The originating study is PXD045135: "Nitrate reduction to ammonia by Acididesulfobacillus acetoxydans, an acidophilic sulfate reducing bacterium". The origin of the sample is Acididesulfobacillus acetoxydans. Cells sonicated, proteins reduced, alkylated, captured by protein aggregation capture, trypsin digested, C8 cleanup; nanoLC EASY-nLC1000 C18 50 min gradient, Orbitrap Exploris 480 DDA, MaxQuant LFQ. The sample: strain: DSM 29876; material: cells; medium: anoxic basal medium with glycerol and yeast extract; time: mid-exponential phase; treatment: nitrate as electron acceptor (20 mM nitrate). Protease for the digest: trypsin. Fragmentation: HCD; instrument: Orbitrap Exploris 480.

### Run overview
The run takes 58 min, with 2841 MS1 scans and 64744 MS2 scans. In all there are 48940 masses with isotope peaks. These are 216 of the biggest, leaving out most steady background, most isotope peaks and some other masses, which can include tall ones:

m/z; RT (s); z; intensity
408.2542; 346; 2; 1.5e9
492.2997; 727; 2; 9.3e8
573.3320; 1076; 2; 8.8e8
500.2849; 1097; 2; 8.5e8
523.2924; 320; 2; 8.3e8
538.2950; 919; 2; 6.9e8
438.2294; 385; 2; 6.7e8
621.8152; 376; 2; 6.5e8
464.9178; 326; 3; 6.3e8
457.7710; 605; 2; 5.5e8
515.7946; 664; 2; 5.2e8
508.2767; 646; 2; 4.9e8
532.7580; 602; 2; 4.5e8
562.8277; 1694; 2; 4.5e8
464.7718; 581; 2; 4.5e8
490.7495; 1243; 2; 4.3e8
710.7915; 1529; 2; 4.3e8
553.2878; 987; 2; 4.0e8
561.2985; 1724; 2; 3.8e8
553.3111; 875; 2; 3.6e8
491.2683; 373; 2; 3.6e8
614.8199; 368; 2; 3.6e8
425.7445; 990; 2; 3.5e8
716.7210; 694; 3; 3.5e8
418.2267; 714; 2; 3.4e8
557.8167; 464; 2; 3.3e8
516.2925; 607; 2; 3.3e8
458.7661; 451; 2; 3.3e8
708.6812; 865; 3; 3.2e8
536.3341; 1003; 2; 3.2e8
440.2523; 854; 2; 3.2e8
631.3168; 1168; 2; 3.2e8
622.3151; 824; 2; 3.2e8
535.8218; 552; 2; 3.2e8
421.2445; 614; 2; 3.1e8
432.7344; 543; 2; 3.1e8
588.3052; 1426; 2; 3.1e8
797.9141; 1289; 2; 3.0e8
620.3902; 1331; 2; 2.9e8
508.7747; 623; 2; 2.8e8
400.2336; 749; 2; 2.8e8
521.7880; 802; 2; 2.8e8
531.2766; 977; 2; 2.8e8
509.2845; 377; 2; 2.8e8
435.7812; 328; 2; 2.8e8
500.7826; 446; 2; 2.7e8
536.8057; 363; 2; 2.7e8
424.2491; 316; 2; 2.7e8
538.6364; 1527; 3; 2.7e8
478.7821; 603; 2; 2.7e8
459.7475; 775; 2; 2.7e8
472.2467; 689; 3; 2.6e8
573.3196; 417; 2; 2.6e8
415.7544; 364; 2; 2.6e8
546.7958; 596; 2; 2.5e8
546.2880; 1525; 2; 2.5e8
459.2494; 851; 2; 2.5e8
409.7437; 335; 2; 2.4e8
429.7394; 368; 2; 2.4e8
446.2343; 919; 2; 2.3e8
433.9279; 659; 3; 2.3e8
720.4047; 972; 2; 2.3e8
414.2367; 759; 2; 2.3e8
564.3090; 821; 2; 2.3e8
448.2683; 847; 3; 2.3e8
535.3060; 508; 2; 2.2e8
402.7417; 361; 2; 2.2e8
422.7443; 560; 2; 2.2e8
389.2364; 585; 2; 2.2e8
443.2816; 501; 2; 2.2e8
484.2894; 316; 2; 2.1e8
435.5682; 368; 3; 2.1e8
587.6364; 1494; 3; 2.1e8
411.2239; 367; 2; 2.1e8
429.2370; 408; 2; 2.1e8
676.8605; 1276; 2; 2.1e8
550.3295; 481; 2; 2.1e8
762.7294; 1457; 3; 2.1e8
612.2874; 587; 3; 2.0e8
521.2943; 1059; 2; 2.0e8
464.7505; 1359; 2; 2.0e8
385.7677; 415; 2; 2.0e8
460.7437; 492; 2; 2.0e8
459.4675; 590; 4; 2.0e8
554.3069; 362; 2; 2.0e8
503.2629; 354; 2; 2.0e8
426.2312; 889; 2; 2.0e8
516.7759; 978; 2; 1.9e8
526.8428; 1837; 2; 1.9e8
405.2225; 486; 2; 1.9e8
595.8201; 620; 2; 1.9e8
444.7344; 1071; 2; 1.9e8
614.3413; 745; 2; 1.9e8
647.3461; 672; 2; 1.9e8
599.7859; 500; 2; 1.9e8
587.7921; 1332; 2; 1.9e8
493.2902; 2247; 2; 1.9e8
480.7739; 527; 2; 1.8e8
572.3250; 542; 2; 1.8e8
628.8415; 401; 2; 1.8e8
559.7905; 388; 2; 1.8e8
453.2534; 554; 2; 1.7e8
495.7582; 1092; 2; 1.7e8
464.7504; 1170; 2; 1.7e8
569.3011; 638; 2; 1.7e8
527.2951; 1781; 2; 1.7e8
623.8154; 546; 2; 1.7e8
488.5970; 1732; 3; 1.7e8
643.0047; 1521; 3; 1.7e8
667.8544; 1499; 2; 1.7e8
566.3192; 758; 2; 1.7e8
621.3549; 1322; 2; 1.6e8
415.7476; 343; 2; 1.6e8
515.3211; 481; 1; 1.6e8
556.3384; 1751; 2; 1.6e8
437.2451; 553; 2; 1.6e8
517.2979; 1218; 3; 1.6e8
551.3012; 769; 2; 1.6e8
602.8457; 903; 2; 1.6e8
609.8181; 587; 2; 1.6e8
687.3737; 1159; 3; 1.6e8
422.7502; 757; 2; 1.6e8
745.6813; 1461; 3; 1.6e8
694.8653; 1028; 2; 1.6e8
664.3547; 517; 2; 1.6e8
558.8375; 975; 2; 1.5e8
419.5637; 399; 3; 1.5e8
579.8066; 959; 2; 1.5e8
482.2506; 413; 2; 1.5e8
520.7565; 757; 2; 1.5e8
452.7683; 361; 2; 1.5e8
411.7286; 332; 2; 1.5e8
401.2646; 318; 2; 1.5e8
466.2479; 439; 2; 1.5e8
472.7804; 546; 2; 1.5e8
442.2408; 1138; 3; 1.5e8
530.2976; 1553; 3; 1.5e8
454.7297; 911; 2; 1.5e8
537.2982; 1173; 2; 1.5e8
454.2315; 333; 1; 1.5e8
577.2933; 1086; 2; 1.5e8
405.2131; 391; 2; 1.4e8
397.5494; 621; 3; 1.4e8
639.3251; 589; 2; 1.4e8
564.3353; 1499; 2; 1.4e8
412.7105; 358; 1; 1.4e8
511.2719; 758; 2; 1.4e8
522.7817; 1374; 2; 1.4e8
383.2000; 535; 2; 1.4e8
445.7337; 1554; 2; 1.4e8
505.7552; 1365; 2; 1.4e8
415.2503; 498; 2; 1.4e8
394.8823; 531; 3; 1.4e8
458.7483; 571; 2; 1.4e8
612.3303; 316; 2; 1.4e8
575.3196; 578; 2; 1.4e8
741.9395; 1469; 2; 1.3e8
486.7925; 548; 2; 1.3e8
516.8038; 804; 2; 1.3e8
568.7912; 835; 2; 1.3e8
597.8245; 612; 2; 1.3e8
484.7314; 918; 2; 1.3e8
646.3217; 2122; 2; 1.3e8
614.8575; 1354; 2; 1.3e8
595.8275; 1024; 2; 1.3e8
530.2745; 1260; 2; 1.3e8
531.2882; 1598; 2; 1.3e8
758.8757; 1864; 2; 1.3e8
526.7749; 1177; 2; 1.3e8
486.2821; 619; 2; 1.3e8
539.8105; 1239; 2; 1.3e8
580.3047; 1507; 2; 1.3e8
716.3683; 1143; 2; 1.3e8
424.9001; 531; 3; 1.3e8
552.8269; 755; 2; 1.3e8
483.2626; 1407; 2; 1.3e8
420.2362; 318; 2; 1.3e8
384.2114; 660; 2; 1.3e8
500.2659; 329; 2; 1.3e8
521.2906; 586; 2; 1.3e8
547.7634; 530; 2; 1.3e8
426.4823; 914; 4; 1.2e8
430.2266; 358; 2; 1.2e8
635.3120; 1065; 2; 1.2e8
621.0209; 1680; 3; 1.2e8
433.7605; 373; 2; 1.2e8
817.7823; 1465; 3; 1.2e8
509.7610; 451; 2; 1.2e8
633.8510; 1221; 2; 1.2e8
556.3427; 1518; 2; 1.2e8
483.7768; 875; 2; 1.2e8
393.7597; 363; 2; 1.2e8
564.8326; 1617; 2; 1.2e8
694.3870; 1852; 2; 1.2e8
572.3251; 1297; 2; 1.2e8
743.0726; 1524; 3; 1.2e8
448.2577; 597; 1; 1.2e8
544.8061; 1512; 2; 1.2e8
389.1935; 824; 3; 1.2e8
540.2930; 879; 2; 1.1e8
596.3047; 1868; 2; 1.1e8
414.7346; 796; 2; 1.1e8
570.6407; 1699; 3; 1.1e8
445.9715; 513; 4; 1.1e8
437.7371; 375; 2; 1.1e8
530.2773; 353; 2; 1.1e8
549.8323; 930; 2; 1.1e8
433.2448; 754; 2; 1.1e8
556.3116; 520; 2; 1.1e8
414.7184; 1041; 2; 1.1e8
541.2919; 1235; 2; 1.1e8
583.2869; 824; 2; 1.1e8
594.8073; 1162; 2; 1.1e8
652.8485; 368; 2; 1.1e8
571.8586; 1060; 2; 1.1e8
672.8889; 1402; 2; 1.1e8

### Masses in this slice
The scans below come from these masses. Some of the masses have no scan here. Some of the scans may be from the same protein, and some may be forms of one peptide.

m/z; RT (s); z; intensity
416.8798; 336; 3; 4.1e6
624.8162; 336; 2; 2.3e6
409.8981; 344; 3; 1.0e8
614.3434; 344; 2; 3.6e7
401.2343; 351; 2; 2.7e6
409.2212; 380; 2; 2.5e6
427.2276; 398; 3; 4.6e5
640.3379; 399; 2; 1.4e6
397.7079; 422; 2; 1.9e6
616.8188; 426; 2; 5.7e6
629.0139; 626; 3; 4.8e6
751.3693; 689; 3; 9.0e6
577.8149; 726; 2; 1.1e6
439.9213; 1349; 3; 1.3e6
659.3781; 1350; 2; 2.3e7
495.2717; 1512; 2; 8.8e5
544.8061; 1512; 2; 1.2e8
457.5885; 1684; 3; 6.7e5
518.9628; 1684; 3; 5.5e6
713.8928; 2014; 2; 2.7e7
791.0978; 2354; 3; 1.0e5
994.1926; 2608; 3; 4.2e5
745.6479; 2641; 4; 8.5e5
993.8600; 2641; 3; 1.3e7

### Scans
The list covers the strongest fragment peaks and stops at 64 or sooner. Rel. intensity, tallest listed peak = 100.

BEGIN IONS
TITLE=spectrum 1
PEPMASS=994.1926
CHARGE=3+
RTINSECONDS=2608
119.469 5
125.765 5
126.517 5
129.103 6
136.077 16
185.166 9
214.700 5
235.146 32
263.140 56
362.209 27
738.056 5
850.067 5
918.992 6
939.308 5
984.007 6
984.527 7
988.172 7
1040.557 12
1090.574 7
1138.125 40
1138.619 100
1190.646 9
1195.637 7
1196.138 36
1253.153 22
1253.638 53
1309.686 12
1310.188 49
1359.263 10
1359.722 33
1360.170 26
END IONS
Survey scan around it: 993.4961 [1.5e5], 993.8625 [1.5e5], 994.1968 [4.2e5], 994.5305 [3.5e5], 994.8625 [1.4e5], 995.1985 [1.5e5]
Assignments: imm Y 136.08, a2 235.15, b2 263.14, b3 362.21, y17^2+ 984.01, precursor-H2O^3+ 988.17, y18^2+ 1040.56, y20^2+ 1138.62, y21^2+ 1196.14, y22^2+ 1253.64, y23^2+ 1310.19, y24^2+ 1359.72
Likeliest peptide: VYVIDDPVLEN[+0.9840]FRTEPYAEAITGLVR
Confidence: 35%
Protein: Electron transfer flavoprotein subunit alpha (DEACI_2542, A0A8S0WGG4), if the peptide is right

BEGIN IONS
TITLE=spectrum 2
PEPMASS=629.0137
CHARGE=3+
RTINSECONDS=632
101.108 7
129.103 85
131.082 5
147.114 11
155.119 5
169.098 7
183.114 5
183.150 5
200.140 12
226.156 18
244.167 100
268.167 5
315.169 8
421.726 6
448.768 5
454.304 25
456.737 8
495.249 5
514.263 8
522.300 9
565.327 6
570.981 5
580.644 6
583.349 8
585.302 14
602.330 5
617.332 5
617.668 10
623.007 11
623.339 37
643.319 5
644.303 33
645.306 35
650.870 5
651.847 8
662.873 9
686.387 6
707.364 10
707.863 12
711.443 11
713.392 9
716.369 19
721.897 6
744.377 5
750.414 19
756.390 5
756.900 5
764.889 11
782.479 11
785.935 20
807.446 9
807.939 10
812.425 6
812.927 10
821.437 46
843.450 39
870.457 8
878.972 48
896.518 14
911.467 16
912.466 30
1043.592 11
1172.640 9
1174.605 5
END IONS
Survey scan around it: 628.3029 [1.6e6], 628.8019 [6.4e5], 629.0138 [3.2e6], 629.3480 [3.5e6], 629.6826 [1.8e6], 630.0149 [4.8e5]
Assignments: a1 101.11, y1-H2O 129.10, y1 147.11, b2-NH3 183.11, b2 200.14, y2-H2O 226.16, y2 244.17, b3 315.17, b9^2+ 421.73, y8^2+ 448.77, y4 454.30, b6 514.26, y9^2+ 522.30, y5 583.35, b7 585.30, precursor-H2O^3+ 623.01, precursor-NH3^3+ 623.34, y11^2+ 650.87, b13^2+ 651.85, y12^2+ 686.39, b14-H2O^2+ 707.36, b14-NH3^2+ 707.86, y6 711.44, b8 713.39, b14^2+ 716.37, y13^2+ 721.90, y14^2+ 750.41, b15-NH3^2+ 756.39, b15^2+ 764.89, y7 782.48, y15^2+ 785.94, b16-H2O^2+ 812.43, b16-NH3^2+ 812.93, b16^2+ 821.44, y16^2+ 843.45, y17-NH3^2+ 870.46, y17^2+ 878.97, y8 896.52, y9 1043.59, y10 1172.64, b12 1174.61
Likeliest peptide: KADAGAAKEFNAKEPLPK
Confidence: 99%
Protein: Electron transfer flavoprotein subunit alpha (DEACI_2542, A0A8S0WGG4)

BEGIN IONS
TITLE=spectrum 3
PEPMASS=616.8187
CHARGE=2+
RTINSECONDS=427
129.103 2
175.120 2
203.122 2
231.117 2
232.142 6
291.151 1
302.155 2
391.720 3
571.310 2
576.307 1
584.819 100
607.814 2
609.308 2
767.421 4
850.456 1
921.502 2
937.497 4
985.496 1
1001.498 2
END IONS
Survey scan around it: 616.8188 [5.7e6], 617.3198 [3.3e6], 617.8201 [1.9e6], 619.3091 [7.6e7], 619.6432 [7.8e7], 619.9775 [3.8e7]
Assignments: y1 175.12, a2 203.12, b2 231.12, y2 232.14, b3 302.16, precursor-CH4SO^2+ 584.82, precursor-H2O^2+ 607.81, y7-NH3 767.42, b9-CH4SO 937.50, y9-NH3 985.50, b9 1001.50
Likeliest peptide: VMAM[+15.9949]PARVEGR
Confidence: 90%
Protein: Electron transfer flavoprotein subunit alpha (DEACI_2542, A0A8S0WGG4)

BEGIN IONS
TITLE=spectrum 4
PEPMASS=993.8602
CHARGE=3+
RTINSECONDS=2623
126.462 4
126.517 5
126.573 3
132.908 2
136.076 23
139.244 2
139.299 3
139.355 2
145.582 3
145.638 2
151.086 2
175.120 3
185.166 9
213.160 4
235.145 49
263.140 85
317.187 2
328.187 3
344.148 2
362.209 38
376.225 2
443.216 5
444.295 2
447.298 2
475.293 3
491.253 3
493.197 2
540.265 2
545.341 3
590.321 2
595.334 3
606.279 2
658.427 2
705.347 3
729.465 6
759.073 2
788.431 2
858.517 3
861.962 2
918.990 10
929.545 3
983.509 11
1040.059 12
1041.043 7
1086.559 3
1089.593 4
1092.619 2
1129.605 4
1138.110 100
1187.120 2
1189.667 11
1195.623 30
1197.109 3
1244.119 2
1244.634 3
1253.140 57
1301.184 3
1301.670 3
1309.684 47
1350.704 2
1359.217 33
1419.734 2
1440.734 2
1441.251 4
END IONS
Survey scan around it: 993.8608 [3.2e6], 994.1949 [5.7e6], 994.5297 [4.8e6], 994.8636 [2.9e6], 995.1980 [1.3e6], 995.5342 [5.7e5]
Assignments: imm Y 136.08, y1 175.12, internal VI-CO 185.17, internal VI 213.16, a2 235.15, b2 263.14, internal VID 328.19, internal IDD 344.15, b3 362.21, internal YVI 376.23, internal VIDD 443.22, y4 444.30, a4 447.30, b4 475.29, internal YVID 491.25, y5 545.34, b5 590.32, y11^2+ 595.33, y6 658.43, b6 705.35, y7 729.47, y14^2+ 788.43, y8 858.52, y15^2+ 861.96, y16^2+ 918.99, y9 929.55, y17^2+ 983.51, y18^2+ 1040.06, y19^2+ 1089.59, y10 1092.62, y20-NH3^2+ 1129.61, y20^2+ 1138.11, y21-NH3^2+ 1187.12, y11 1189.67, y21^2+ 1195.62, y22-NH3^2+ 1244.63, y22^2+ 1253.14, y23-NH3^2+ 1301.18, y12-NH3 1301.67, y23^2+ 1309.68, y24-NH3^2+ 1350.70, y24^2+ 1359.22, y25^2+ 1440.73
Likeliest peptide: VYVIDDPVLENFRTEPYAEAITGLVR
Confidence: 99%
Protein: Electron transfer flavoprotein subunit alpha (DEACI_2542, A0A8S0WGG4)

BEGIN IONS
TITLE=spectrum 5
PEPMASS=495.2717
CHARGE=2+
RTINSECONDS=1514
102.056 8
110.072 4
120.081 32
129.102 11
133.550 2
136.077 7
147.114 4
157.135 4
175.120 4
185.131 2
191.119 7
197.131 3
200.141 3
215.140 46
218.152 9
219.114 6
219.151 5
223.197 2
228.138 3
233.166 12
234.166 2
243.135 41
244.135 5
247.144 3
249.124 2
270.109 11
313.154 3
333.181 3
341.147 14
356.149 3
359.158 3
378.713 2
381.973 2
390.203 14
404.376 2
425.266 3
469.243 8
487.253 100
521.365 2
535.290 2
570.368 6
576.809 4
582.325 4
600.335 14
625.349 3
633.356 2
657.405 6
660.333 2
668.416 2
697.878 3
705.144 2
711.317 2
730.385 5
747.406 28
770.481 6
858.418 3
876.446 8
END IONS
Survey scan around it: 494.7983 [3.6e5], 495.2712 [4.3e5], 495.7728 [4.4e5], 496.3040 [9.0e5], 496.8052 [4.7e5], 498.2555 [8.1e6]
Assignments: imm E 102.06, imm F 120.08, y1-H2O 129.10, y1 147.11, y2-H2O 200.14, a2 215.14, y2 218.15, b2 243.14, internal PGD 270.11, y3 333.18, internal PGDA 341.15, b3 390.20, y5-H2O 469.24, y5 487.25, b5-H2O 582.33, b5 600.34, y7-NH3 730.39, y7 747.41, y8 876.45
Likeliest peptide: LEFIPGDAK
Confidence: 99%
Protein: Electron transfer flavoprotein subunit alpha (DEACI_2542, A0A8S0WGG4)

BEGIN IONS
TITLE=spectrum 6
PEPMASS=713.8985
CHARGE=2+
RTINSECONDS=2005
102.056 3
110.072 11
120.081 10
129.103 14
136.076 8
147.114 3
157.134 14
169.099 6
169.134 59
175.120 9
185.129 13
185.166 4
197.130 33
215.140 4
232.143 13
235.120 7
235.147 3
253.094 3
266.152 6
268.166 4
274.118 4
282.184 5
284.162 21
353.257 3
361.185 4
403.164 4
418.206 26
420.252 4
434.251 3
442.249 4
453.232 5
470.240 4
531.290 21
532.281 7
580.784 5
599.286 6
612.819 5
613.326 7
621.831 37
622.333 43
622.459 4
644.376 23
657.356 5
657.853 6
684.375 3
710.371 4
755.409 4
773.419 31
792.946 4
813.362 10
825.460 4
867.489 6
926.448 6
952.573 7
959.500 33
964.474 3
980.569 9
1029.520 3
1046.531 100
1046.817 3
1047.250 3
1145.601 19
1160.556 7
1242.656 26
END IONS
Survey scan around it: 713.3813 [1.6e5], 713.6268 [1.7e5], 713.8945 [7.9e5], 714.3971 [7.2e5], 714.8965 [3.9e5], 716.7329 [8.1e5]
Assignments: imm E 102.06, a2 157.13, internal AP 169.10, internal PV-CO 169.13, y1 175.12, b2 185.13, internal PV 197.13, y2 232.14, internal PVS-H2O 266.15, internal APV 268.17, internal SW 274.12, b3 282.18, internal PVS 284.16, y3 361.19, internal SWE 403.16, y4 418.21, internal PVSW 470.24, y5 531.29, internal PVSWE 599.29, y11-H2O^2+ 612.82, y11-H2O^2+ 13C 613.33, y11^2+ 621.83, y11^2+ 13C 622.33, y6 644.38, y12^2+ 657.36, y12^2+ 13C 657.85, y7-H2O 755.41, y7 773.42, y8 959.50, y9 1046.53, y10 1145.60, y11 1242.66
Likeliest peptide: IAPVSWELLGEGR
Confidence: 90%
Protein: Electron transfer flavoprotein subunit alpha (DEACI_2542, A0A8S0WGG4)

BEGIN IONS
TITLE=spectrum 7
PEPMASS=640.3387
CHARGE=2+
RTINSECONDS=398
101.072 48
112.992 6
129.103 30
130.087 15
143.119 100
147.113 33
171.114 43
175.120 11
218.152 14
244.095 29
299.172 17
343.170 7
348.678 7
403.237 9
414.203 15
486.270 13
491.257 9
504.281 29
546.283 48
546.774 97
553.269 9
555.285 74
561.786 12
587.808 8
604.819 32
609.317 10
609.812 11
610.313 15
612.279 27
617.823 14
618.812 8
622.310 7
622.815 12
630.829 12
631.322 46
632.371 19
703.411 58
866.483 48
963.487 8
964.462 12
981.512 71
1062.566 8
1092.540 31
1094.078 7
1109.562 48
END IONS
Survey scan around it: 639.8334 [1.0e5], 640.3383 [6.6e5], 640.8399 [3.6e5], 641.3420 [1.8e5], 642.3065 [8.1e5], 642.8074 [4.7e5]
Assignments: imm Q 101.07, y1-H2O 129.10, y1-NH3 130.09, a2 143.12, y1 147.11, b2 171.11, y2 218.15, internal QD 244.10, b3 299.17, y4 403.24, b4 414.20, y5-H2O 486.27, y9^2+ 491.26, y5 504.28, y10-H2O^2+ 546.28, y10-NH3^2+ 546.77, y10^2+ 555.29, y11^2+ 604.82, y6 632.37, y7 703.41, y8 866.48, y9-H2O 963.49, y9 981.51, y10-NH3 1092.54, y10 1109.56
Likeliest peptide: AVQDYAKTNAAK
Confidence: 99%
Protein: Electron transfer flavoprotein subunit alpha (DEACI_2542, A0A8S0WGG4)

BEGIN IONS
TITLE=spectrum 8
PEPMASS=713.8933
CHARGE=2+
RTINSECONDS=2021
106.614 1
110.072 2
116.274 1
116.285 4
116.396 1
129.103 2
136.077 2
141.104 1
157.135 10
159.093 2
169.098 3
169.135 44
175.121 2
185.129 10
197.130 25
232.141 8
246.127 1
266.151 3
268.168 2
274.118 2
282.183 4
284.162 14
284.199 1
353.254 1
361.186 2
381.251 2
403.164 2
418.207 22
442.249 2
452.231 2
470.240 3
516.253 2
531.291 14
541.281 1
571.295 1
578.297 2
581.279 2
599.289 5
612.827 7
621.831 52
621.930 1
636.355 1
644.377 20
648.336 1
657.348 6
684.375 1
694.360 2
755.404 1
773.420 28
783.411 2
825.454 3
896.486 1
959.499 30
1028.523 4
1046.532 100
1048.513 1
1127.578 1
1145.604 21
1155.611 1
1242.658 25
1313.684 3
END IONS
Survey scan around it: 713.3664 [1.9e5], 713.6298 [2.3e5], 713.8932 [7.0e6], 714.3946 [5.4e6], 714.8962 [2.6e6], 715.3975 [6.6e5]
Same precursor as scan 6 and at about the same time. The peaks in common include that scan's y6, y7, y8, y9, y10, y11, y11^2+ and y12^2+.
Assignments: internal AP-CO 141.10, a2 157.14, imm W 159.09, internal AP 169.10, internal PV-CO 169.14, y1 175.12, b2 185.13, internal PV 197.13, y2 232.14, internal SW-CO 246.13, internal PVS-H2O 266.15, internal APV 268.17, internal SW 274.12, b3 282.18, internal PVS 284.16, internal LLG 284.20, a4 353.25, y3 361.19, b4 381.25, internal SWE 403.16, y4 418.21, internal PVSW 470.24, y5 531.29, internal PVSWE 599.29, y11-H2O^2+ 612.83, y11^2+ 621.83, b6-H2O 636.36, y6 644.38, y12-H2O^2+ 648.34, y12^2+ 657.35, y7-H2O 755.40, y7 773.42, b7 783.41, b8 896.49, y8 959.50, y9-H2O 1028.52, y9 1046.53, y10-H2O 1127.58, y10 1145.60, y11 1242.66, y12 1313.68
Likeliest peptide: IAPVSWELLGEGR
Confidence: 99%
Protein: Electron transfer flavoprotein subunit alpha (DEACI_2542, A0A8S0WGG4)

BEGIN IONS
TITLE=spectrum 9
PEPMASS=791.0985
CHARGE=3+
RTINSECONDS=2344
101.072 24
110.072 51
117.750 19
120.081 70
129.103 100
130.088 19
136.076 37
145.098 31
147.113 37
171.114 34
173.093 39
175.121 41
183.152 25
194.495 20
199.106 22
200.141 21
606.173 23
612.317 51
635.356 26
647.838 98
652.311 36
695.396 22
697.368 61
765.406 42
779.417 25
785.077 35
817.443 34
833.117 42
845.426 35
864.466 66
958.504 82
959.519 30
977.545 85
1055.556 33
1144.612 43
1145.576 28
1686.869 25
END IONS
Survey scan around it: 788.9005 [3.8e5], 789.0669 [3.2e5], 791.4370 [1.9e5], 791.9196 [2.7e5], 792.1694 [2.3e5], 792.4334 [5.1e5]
Assignments: no ion series assigned
Likeliest peptide: not identified

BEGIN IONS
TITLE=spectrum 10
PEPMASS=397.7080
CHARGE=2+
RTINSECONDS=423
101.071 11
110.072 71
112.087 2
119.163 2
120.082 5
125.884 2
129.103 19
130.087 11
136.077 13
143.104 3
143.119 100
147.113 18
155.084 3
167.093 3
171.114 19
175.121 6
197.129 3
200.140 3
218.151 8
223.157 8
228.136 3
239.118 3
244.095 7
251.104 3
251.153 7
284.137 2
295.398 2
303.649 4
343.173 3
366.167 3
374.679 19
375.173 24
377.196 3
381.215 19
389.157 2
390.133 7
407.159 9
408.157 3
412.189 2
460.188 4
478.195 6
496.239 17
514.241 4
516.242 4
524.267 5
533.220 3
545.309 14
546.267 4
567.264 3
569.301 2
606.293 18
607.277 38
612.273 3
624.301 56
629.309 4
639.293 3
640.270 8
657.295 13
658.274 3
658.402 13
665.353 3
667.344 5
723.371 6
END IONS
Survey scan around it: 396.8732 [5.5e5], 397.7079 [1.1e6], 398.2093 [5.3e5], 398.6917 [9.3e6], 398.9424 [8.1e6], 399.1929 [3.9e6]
Relative to scan 7, this peptide measures about 485.26 Da lighter. Shared peaks include scan 7's b2, y1 and y2. Moved by the same mass: scan 7's y8 to 381.22 (y3 here), y9 to 496.24 (y4 here), y10 to 624.30 (y5 here).
Assignments: imm Q 101.07, y1-H2O 129.10, y1-NH3 130.09, imm Y 136.08, a2 143.12, y1 147.11, b2 171.11, y2-H2O 200.14, y2 218.15, internal VQ 228.14, internal QD 244.10, y5-H2O^2+ 303.65, y3 381.22, internal QDY 407.16, internal QDYA 478.20, y4 496.24, y5-H2O 606.29, y5-NH3 607.28, y5 624.30, y6 723.37
Likeliest peptide: AVQDYAK
Confidence: 99%
Protein: Electron transfer flavoprotein subunit alpha (DEACI_2542, A0A8S0WGG4)

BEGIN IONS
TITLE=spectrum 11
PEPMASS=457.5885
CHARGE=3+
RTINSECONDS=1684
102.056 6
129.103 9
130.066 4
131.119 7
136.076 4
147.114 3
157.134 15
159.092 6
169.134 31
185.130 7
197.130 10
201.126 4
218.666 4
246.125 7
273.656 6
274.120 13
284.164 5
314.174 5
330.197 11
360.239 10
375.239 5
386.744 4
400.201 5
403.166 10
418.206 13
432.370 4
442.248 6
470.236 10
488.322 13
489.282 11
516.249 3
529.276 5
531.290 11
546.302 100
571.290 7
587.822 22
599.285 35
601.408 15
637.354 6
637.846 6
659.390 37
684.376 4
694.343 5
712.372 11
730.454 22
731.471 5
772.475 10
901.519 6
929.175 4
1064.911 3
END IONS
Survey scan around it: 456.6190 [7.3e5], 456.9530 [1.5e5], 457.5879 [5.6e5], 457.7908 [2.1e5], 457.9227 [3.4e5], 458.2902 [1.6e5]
Assignments: imm E 102.06, y1-H2O 129.10, y1 147.11, imm W 159.09, a2 169.13, b2 197.13, internal SW-CO 246.13, y5^2+ 273.66, internal SW 274.12, b3 284.16, y6^2+ 330.20, y3 360.24, y7^2+ 386.74, internal SWE 403.17, y4 489.28, internal SWEL 516.25, y5-NH3 529.28, y5 546.30, a5 571.29, y10^2+ 587.82, b5 599.29, y11^2+ 637.35, y6 659.39, a6 684.38, b6 712.37, y7 772.48, y8 901.52
Likeliest peptide: PVSWELLGEGRK
Confidence: 99%
Protein: Electron transfer flavoprotein subunit alpha (DEACI_2542, A0A8S0WGG4)

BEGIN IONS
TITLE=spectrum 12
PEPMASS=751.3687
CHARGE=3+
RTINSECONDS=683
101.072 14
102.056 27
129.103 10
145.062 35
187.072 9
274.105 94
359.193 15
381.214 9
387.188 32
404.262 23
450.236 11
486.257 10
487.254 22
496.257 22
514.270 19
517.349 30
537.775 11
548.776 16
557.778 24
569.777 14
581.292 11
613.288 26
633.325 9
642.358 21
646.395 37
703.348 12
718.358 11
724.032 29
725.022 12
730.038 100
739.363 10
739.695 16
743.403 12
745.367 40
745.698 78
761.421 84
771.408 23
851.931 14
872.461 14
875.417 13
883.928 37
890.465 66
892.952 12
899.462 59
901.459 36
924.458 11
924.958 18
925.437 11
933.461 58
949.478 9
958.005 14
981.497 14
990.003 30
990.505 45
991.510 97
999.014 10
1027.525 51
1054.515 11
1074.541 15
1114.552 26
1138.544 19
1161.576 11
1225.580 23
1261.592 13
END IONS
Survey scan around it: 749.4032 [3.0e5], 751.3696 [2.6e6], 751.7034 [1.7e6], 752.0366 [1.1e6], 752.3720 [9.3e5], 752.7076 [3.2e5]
Assignments: imm Q 101.07, imm E 102.06, y1-H2O 129.10, b2 145.06, internal GE 187.07, b3 274.11, a4 359.19, y6^2+ 381.21, b4 387.19, y3 404.26, b8^2+ 450.24, b5 486.26, y8-H2O^2+ 487.25, y8^2+ 496.26, b9^2+ 514.27, y4 517.35, y9-CH4SO^2+ 537.78, b10-H2O^2+ 548.78, b10^2+ 557.78, y9^2+ 569.78, y10-CH4SO^2+ 581.29, y10^2+ 613.29, b6 642.36, y5 646.40, y17^3+ 703.35, precursor-CH4SO^3+ 730.04, y6-H2O 743.40, precursor-H2O^3+ 745.37, precursor-NH3^3+ 745.70, y6 761.42, b7 771.41, y14-CH4SO^2+ 851.93, y7-H2O 872.46, y14-NH3^2+ 875.42, y14^2+ 883.93, y7 890.47, b8 899.46, y15-CH4SO^2+ 901.46, y15-H2O^2+ 924.46, y15-NH3^2+ 924.96, y15^2+ 933.46, y16-CH4SO^2+ 958.01, y16-NH3^2+ 981.50, y16^2+ 990.00, y16^2+ 13C 990.51, y8 991.51, b9 1027.53, y17^2+ 1054.52, y9-CH4SO 1074.54, b10 1114.55, y9 1138.54, y10-CH4SO 1161.58, y10 1225.58, b11 1261.59
Likeliest peptide: SGEIVREQQSM[+15.9949]TEDEIRTK
Confidence: 99%
Protein: Electron transfer flavoprotein subunit alpha (DEACI_2542, A0A8S0WGG4)

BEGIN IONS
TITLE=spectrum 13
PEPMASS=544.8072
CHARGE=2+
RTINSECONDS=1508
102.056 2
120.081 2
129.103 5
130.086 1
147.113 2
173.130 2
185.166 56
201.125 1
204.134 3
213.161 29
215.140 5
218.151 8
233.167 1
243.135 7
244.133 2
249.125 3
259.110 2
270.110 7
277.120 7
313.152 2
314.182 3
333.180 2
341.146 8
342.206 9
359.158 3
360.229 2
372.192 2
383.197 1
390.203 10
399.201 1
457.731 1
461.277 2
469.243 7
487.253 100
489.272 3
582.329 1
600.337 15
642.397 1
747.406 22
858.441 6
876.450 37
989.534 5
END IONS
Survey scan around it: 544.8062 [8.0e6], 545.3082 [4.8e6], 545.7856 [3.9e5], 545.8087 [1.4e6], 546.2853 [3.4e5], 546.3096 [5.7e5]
Against scan 5, the neutral mass is about 99.07 Da heavier. The two peak together, so the shorter may have broken off the longer in the ion source. The peaks in common include that scan's y1, y2, y3, y5, y7 and y8. Moved by the same mass: that scan's b2 to 342.21 (b3 here), b3 to 489.27 (b4 here).
Assignments: imm E 102.06, imm F 120.08, y1-H2O 129.10, y1-NH3 130.09, y1 147.11, a2 185.17, y2-NH3 201.13, b2 213.16, internal LE-CO 215.14, y2 218.15, internal LE 243.14, y5^2+ 244.13, internal EF-CO 249.13, internal EF-H2O 259.11, internal PGD 270.11, internal EF 277.12, y3 333.18, internal PGDA 341.15, b3 342.21, y4-H2O 372.19, internal IPGD 383.20, y4 390.20, a4 461.28, y5-H2O 469.24, y5 487.25, b4 489.27, y6-H2O 582.33, y6 600.34, y7 747.41, y8-H2O 858.44, y8 876.45, y9 989.53
Likeliest peptide: VLEFIPGDAK
Confidence: 99%
Protein: Electron transfer flavoprotein subunit alpha (DEACI_2542, A0A8S0WGG4)

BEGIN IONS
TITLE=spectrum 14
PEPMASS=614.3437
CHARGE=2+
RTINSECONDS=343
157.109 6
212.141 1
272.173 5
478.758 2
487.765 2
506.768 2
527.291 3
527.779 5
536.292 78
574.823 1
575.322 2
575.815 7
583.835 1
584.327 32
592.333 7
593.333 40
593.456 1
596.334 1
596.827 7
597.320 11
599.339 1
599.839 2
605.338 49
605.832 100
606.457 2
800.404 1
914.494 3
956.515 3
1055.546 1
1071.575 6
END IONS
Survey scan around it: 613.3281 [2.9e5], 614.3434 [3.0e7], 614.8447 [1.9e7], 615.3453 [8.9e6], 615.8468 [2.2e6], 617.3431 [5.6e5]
Assignments: y1-H2O 157.11, y2 272.17, b8^2+ 478.76, y8^2+ 487.77, b9^2+ 527.29, y9-NH3^2+ 527.78, y9^2+ 536.29, precursor-H2O^2+ 605.34, precursor-NH3^2+ 605.83, b7 800.40, b8 956.52, y9 1071.58
Likeliest peptide: RPQMSTVRPR
Confidence: 99%
Protein: Electron transfer flavoprotein subunit alpha (DEACI_2542, A0A8S0WGG4)

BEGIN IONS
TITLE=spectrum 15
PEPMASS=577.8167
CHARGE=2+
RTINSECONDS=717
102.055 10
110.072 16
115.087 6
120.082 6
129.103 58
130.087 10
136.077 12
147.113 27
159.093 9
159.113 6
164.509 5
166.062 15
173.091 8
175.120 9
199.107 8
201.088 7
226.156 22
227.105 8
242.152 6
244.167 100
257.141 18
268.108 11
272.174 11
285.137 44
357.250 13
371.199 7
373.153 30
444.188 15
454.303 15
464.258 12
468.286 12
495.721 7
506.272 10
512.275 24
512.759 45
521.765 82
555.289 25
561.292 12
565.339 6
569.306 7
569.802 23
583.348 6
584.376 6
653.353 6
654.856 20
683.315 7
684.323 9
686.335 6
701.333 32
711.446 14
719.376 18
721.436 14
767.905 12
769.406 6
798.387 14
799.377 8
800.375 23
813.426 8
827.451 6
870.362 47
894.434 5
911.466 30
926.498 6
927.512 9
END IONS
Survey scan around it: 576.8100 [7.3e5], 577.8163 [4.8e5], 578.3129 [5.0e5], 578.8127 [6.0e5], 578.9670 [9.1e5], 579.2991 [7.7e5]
Against scan 2, this peptide measures about 730.40 Da lighter. Recurring here: that scan's y1, y2, y4, y5 and y6.
Assignments: imm E 102.06, imm F 120.08, y1-H2O 129.10, y1-NH3 130.09, y1 147.11, y2-H2O 226.16, y2 244.17, y3 357.25, b3 373.15, b4 444.19, y4 454.30, internal KEPL 468.29, y5-H2O 565.34, precursor-NH3^2+ 569.31, y5 583.35, b6-H2O 683.32, b6 701.33, y6 711.45, b7 798.39, b8-NH3 894.43, b8 911.47
Likeliest peptide: [-18.0106]-EFNAKEPLPK
Confidence: 75%
Protein: Electron transfer flavoprotein subunit alpha (DEACI_2542, A0A8S0WGG4), if the peptide is right

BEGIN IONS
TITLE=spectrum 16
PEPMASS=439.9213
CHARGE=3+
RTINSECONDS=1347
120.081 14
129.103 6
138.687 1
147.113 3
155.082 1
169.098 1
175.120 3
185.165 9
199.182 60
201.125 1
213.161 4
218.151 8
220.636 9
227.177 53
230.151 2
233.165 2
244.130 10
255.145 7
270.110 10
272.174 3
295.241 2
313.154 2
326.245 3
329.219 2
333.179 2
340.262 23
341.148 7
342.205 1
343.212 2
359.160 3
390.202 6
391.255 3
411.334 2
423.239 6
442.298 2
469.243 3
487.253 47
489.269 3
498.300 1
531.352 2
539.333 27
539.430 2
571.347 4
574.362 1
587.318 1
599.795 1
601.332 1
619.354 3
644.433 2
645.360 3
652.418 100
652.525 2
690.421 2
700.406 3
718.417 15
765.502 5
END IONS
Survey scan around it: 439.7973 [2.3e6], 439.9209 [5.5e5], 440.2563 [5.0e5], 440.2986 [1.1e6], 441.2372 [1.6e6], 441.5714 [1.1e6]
Compared with scan 13, the neutral mass is about 229.14 Da heavier. Recurring here: that scan's y1, y2, y3, y4, y5 and y5^2+. Shifted by that mass: that scan's b3 to 571.35 (b5 here), b4 to 718.42 (b6 here).
Assignments: imm F 120.08, y1-H2O 129.10, y1 147.11, y2-NH3 201.13, y2 218.15, b2 230.15, y5^2+ 244.13, internal PGD 270.11, b3 329.22, y3 333.18, internal PGDA 341.15, internal VLE 342.21, y4 390.20, y5-H2O 469.24, y5 487.25, internal VLEF 489.27, b5 571.35, a6 690.42, b6-H2O 700.41, b6 718.42
Likeliest peptide: TKVLEFIPGDAK
Confidence: 99%
Protein: Electron transfer flavoprotein subunit alpha (DEACI_2542, A0A8S0WGG4)
Likely interfering peptide: LILVPAPR [z=2] - y1 175.12, b2 227.18, y2 272.17, b3 340.26, y3 343.21, y5 539.33, y6 652.42, y7 765.50

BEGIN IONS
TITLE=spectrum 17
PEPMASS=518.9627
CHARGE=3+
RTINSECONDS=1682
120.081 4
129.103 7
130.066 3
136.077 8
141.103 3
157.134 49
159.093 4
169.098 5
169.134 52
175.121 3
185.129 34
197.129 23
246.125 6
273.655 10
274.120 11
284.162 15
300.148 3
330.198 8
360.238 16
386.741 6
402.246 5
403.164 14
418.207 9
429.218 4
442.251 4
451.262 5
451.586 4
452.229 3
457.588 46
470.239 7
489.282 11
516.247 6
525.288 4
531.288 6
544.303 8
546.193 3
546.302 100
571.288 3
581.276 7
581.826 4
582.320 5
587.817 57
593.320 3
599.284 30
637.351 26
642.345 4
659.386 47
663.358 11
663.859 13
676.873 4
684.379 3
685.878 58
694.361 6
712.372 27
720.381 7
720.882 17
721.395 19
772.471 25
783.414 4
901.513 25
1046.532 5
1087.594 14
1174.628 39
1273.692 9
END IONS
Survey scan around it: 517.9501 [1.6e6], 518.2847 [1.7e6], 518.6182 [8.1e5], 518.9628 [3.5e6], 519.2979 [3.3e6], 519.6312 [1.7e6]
Compared with scan 6, the neutral mass is about 128.08 Da heavier. Shared peaks include that scan's b2. Shifted by that mass: that scan's y4 to 546.30 (y5 here), y5 to 659.39 (y6 here), y6 to 772.47 (y7 here), y7 to 901.51 (y8 here), y8 to 1087.59 (y9 here).
Assignments: y1-H2O 129.10, internal AP-CO 141.10, a2 157.13, imm W 159.09, internal AP 169.10, internal PV-CO 169.13, b2 185.13, internal PV 197.13, internal SW-CO 246.13, y5^2+ 273.66, internal SW 274.12, internal PVS 284.16, y6^2+ 330.20, y3 360.24, y7^2+ 386.74, internal SWE 403.16, internal WEL 429.22, y8-H2O^2+ 442.25, y8^2+ 451.26, y12^3+ 457.59, internal PVSW 470.24, y4 489.28, internal SWEL 516.25, y9^2+ 544.30, y5 546.30, y10^2+ 587.82, internal PVSWE 599.28, y11^2+ 637.35, y6 659.39, y12-H2O^2+ 676.87, y12^2+ 685.88, internal PVSWEL 712.37, y13^2+ 721.40, y7 772.47, b7 783.41, y8 901.51, y9 1087.59, y10 1174.63, y11 1273.69
Likeliest peptide: IAPVSWELLGEGRK
Confidence: 99%
Protein: Electron transfer flavoprotein subunit alpha (DEACI_2542, A0A8S0WGG4)

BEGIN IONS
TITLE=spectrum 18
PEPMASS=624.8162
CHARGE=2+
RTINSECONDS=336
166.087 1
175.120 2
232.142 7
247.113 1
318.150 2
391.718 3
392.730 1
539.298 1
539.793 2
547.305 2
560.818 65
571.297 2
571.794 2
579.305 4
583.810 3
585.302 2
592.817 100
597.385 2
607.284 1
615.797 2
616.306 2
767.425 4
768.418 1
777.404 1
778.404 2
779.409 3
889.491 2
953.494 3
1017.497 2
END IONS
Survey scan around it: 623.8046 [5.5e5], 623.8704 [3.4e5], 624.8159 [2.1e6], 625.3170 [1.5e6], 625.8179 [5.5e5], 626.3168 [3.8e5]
Against scan 3, this peptide measures about 15.99 Da heavier. Shared peaks include that scan's y1 and y2. Moved by the same mass: scan 3's b2 to 247.11, b3 to 318.15, b9 to 1017.50.
Assignments: y1 175.12, y2 232.14, b2 247.11, b3 318.15, y7^2+ 392.73, precursor-CH4SO^2+ 592.82, precursor-NH3^2+ 616.31, y7-NH3 767.43, b9-CH4SO 953.49, b9 1017.50
Likeliest peptide: VM[+15.9949]AM[+15.9949]PARVEGR
Confidence: 90%
Protein: Electron transfer flavoprotein subunit alpha (DEACI_2542, A0A8S0WGG4)

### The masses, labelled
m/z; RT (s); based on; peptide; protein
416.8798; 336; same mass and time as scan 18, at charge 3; VM[+15.9949]AM[+15.9949]PARVEGR; Electron transfer flavoprotein subunit alpha (A0A8S0WGG4)
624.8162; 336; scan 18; VM[+15.9949]AM[+15.9949]PARVEGR; Electron transfer flavoprotein subunit alpha (A0A8S0WGG4)
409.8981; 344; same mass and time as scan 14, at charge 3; RPQMSTVRPR; Electron transfer flavoprotein subunit alpha (A0A8S0WGG4)
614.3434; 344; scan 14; RPQMSTVRPR; Electron transfer flavoprotein subunit alpha (A0A8S0WGG4)
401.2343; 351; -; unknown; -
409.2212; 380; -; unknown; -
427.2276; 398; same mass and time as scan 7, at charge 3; AVQDYAKTNAAK; Electron transfer flavoprotein subunit alpha (A0A8S0WGG4)
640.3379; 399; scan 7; AVQDYAKTNAAK; Electron transfer flavoprotein subunit alpha (A0A8S0WGG4)
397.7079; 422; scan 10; AVQDYAK; Electron transfer flavoprotein subunit alpha (A0A8S0WGG4)
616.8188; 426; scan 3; VMAM[+15.9949]PARVEGR; Electron transfer flavoprotein subunit alpha (A0A8S0WGG4)
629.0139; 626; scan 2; KADAGAAKEFNAKEPLPK; Electron transfer flavoprotein subunit alpha (A0A8S0WGG4)
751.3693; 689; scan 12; SGEIVREQQSM[+15.9949]TEDEIRTK; Electron transfer flavoprotein subunit alpha (A0A8S0WGG4)
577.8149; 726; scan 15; [-18.0106]-EFNAKEPLPK (uncertain); Electron transfer flavoprotein subunit alpha (A0A8S0WGG4), if the peptide is right
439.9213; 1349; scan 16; TKVLEFIPGDAK; Electron transfer flavoprotein subunit alpha (A0A8S0WGG4)
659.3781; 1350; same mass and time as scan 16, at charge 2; TKVLEFIPGDAK; Electron transfer flavoprotein subunit alpha (A0A8S0WGG4)
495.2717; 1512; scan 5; LEFIPGDAK; Electron transfer flavoprotein subunit alpha (A0A8S0WGG4)
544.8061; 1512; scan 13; VLEFIPGDAK; Electron transfer flavoprotein subunit alpha (A0A8S0WGG4)
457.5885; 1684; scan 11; PVSWELLGEGRK; Electron transfer flavoprotein subunit alpha (A0A8S0WGG4)
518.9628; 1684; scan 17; IAPVSWELLGEGRK; Electron transfer flavoprotein subunit alpha (A0A8S0WGG4)
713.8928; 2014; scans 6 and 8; IAPVSWELLGEGR; Electron transfer flavoprotein subunit alpha (A0A8S0WGG4)
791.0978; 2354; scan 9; unknown; -
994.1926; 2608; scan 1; VYVIDDPVLEN[+0.9840]FRTEPYAEAITGLVR (only a guess); Electron transfer flavoprotein subunit alpha (A0A8S0WGG4), if the peptide is right
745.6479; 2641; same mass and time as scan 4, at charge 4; VYVIDDPVLENFRTEPYAEAITGLVR; Electron transfer flavoprotein subunit alpha (A0A8S0WGG4)
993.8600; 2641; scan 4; VYVIDDPVLENFRTEPYAEAITGLVR; Electron transfer flavoprotein subunit alpha (A0A8S0WGG4)

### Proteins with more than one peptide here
- Scans 2, 3, 4, 5, 6, 7, 8, 10, 11, 12, 13, 14, 16, 17 and 18: 13 peptides of Electron transfer flavoprotein subunit alpha (DEACI_2542, A0A8S0WGG4). These scans cover residues 67-96, 120-133, 166-191 and 258-307 of its 439 residues. Scans 1 and 15 may belong here too.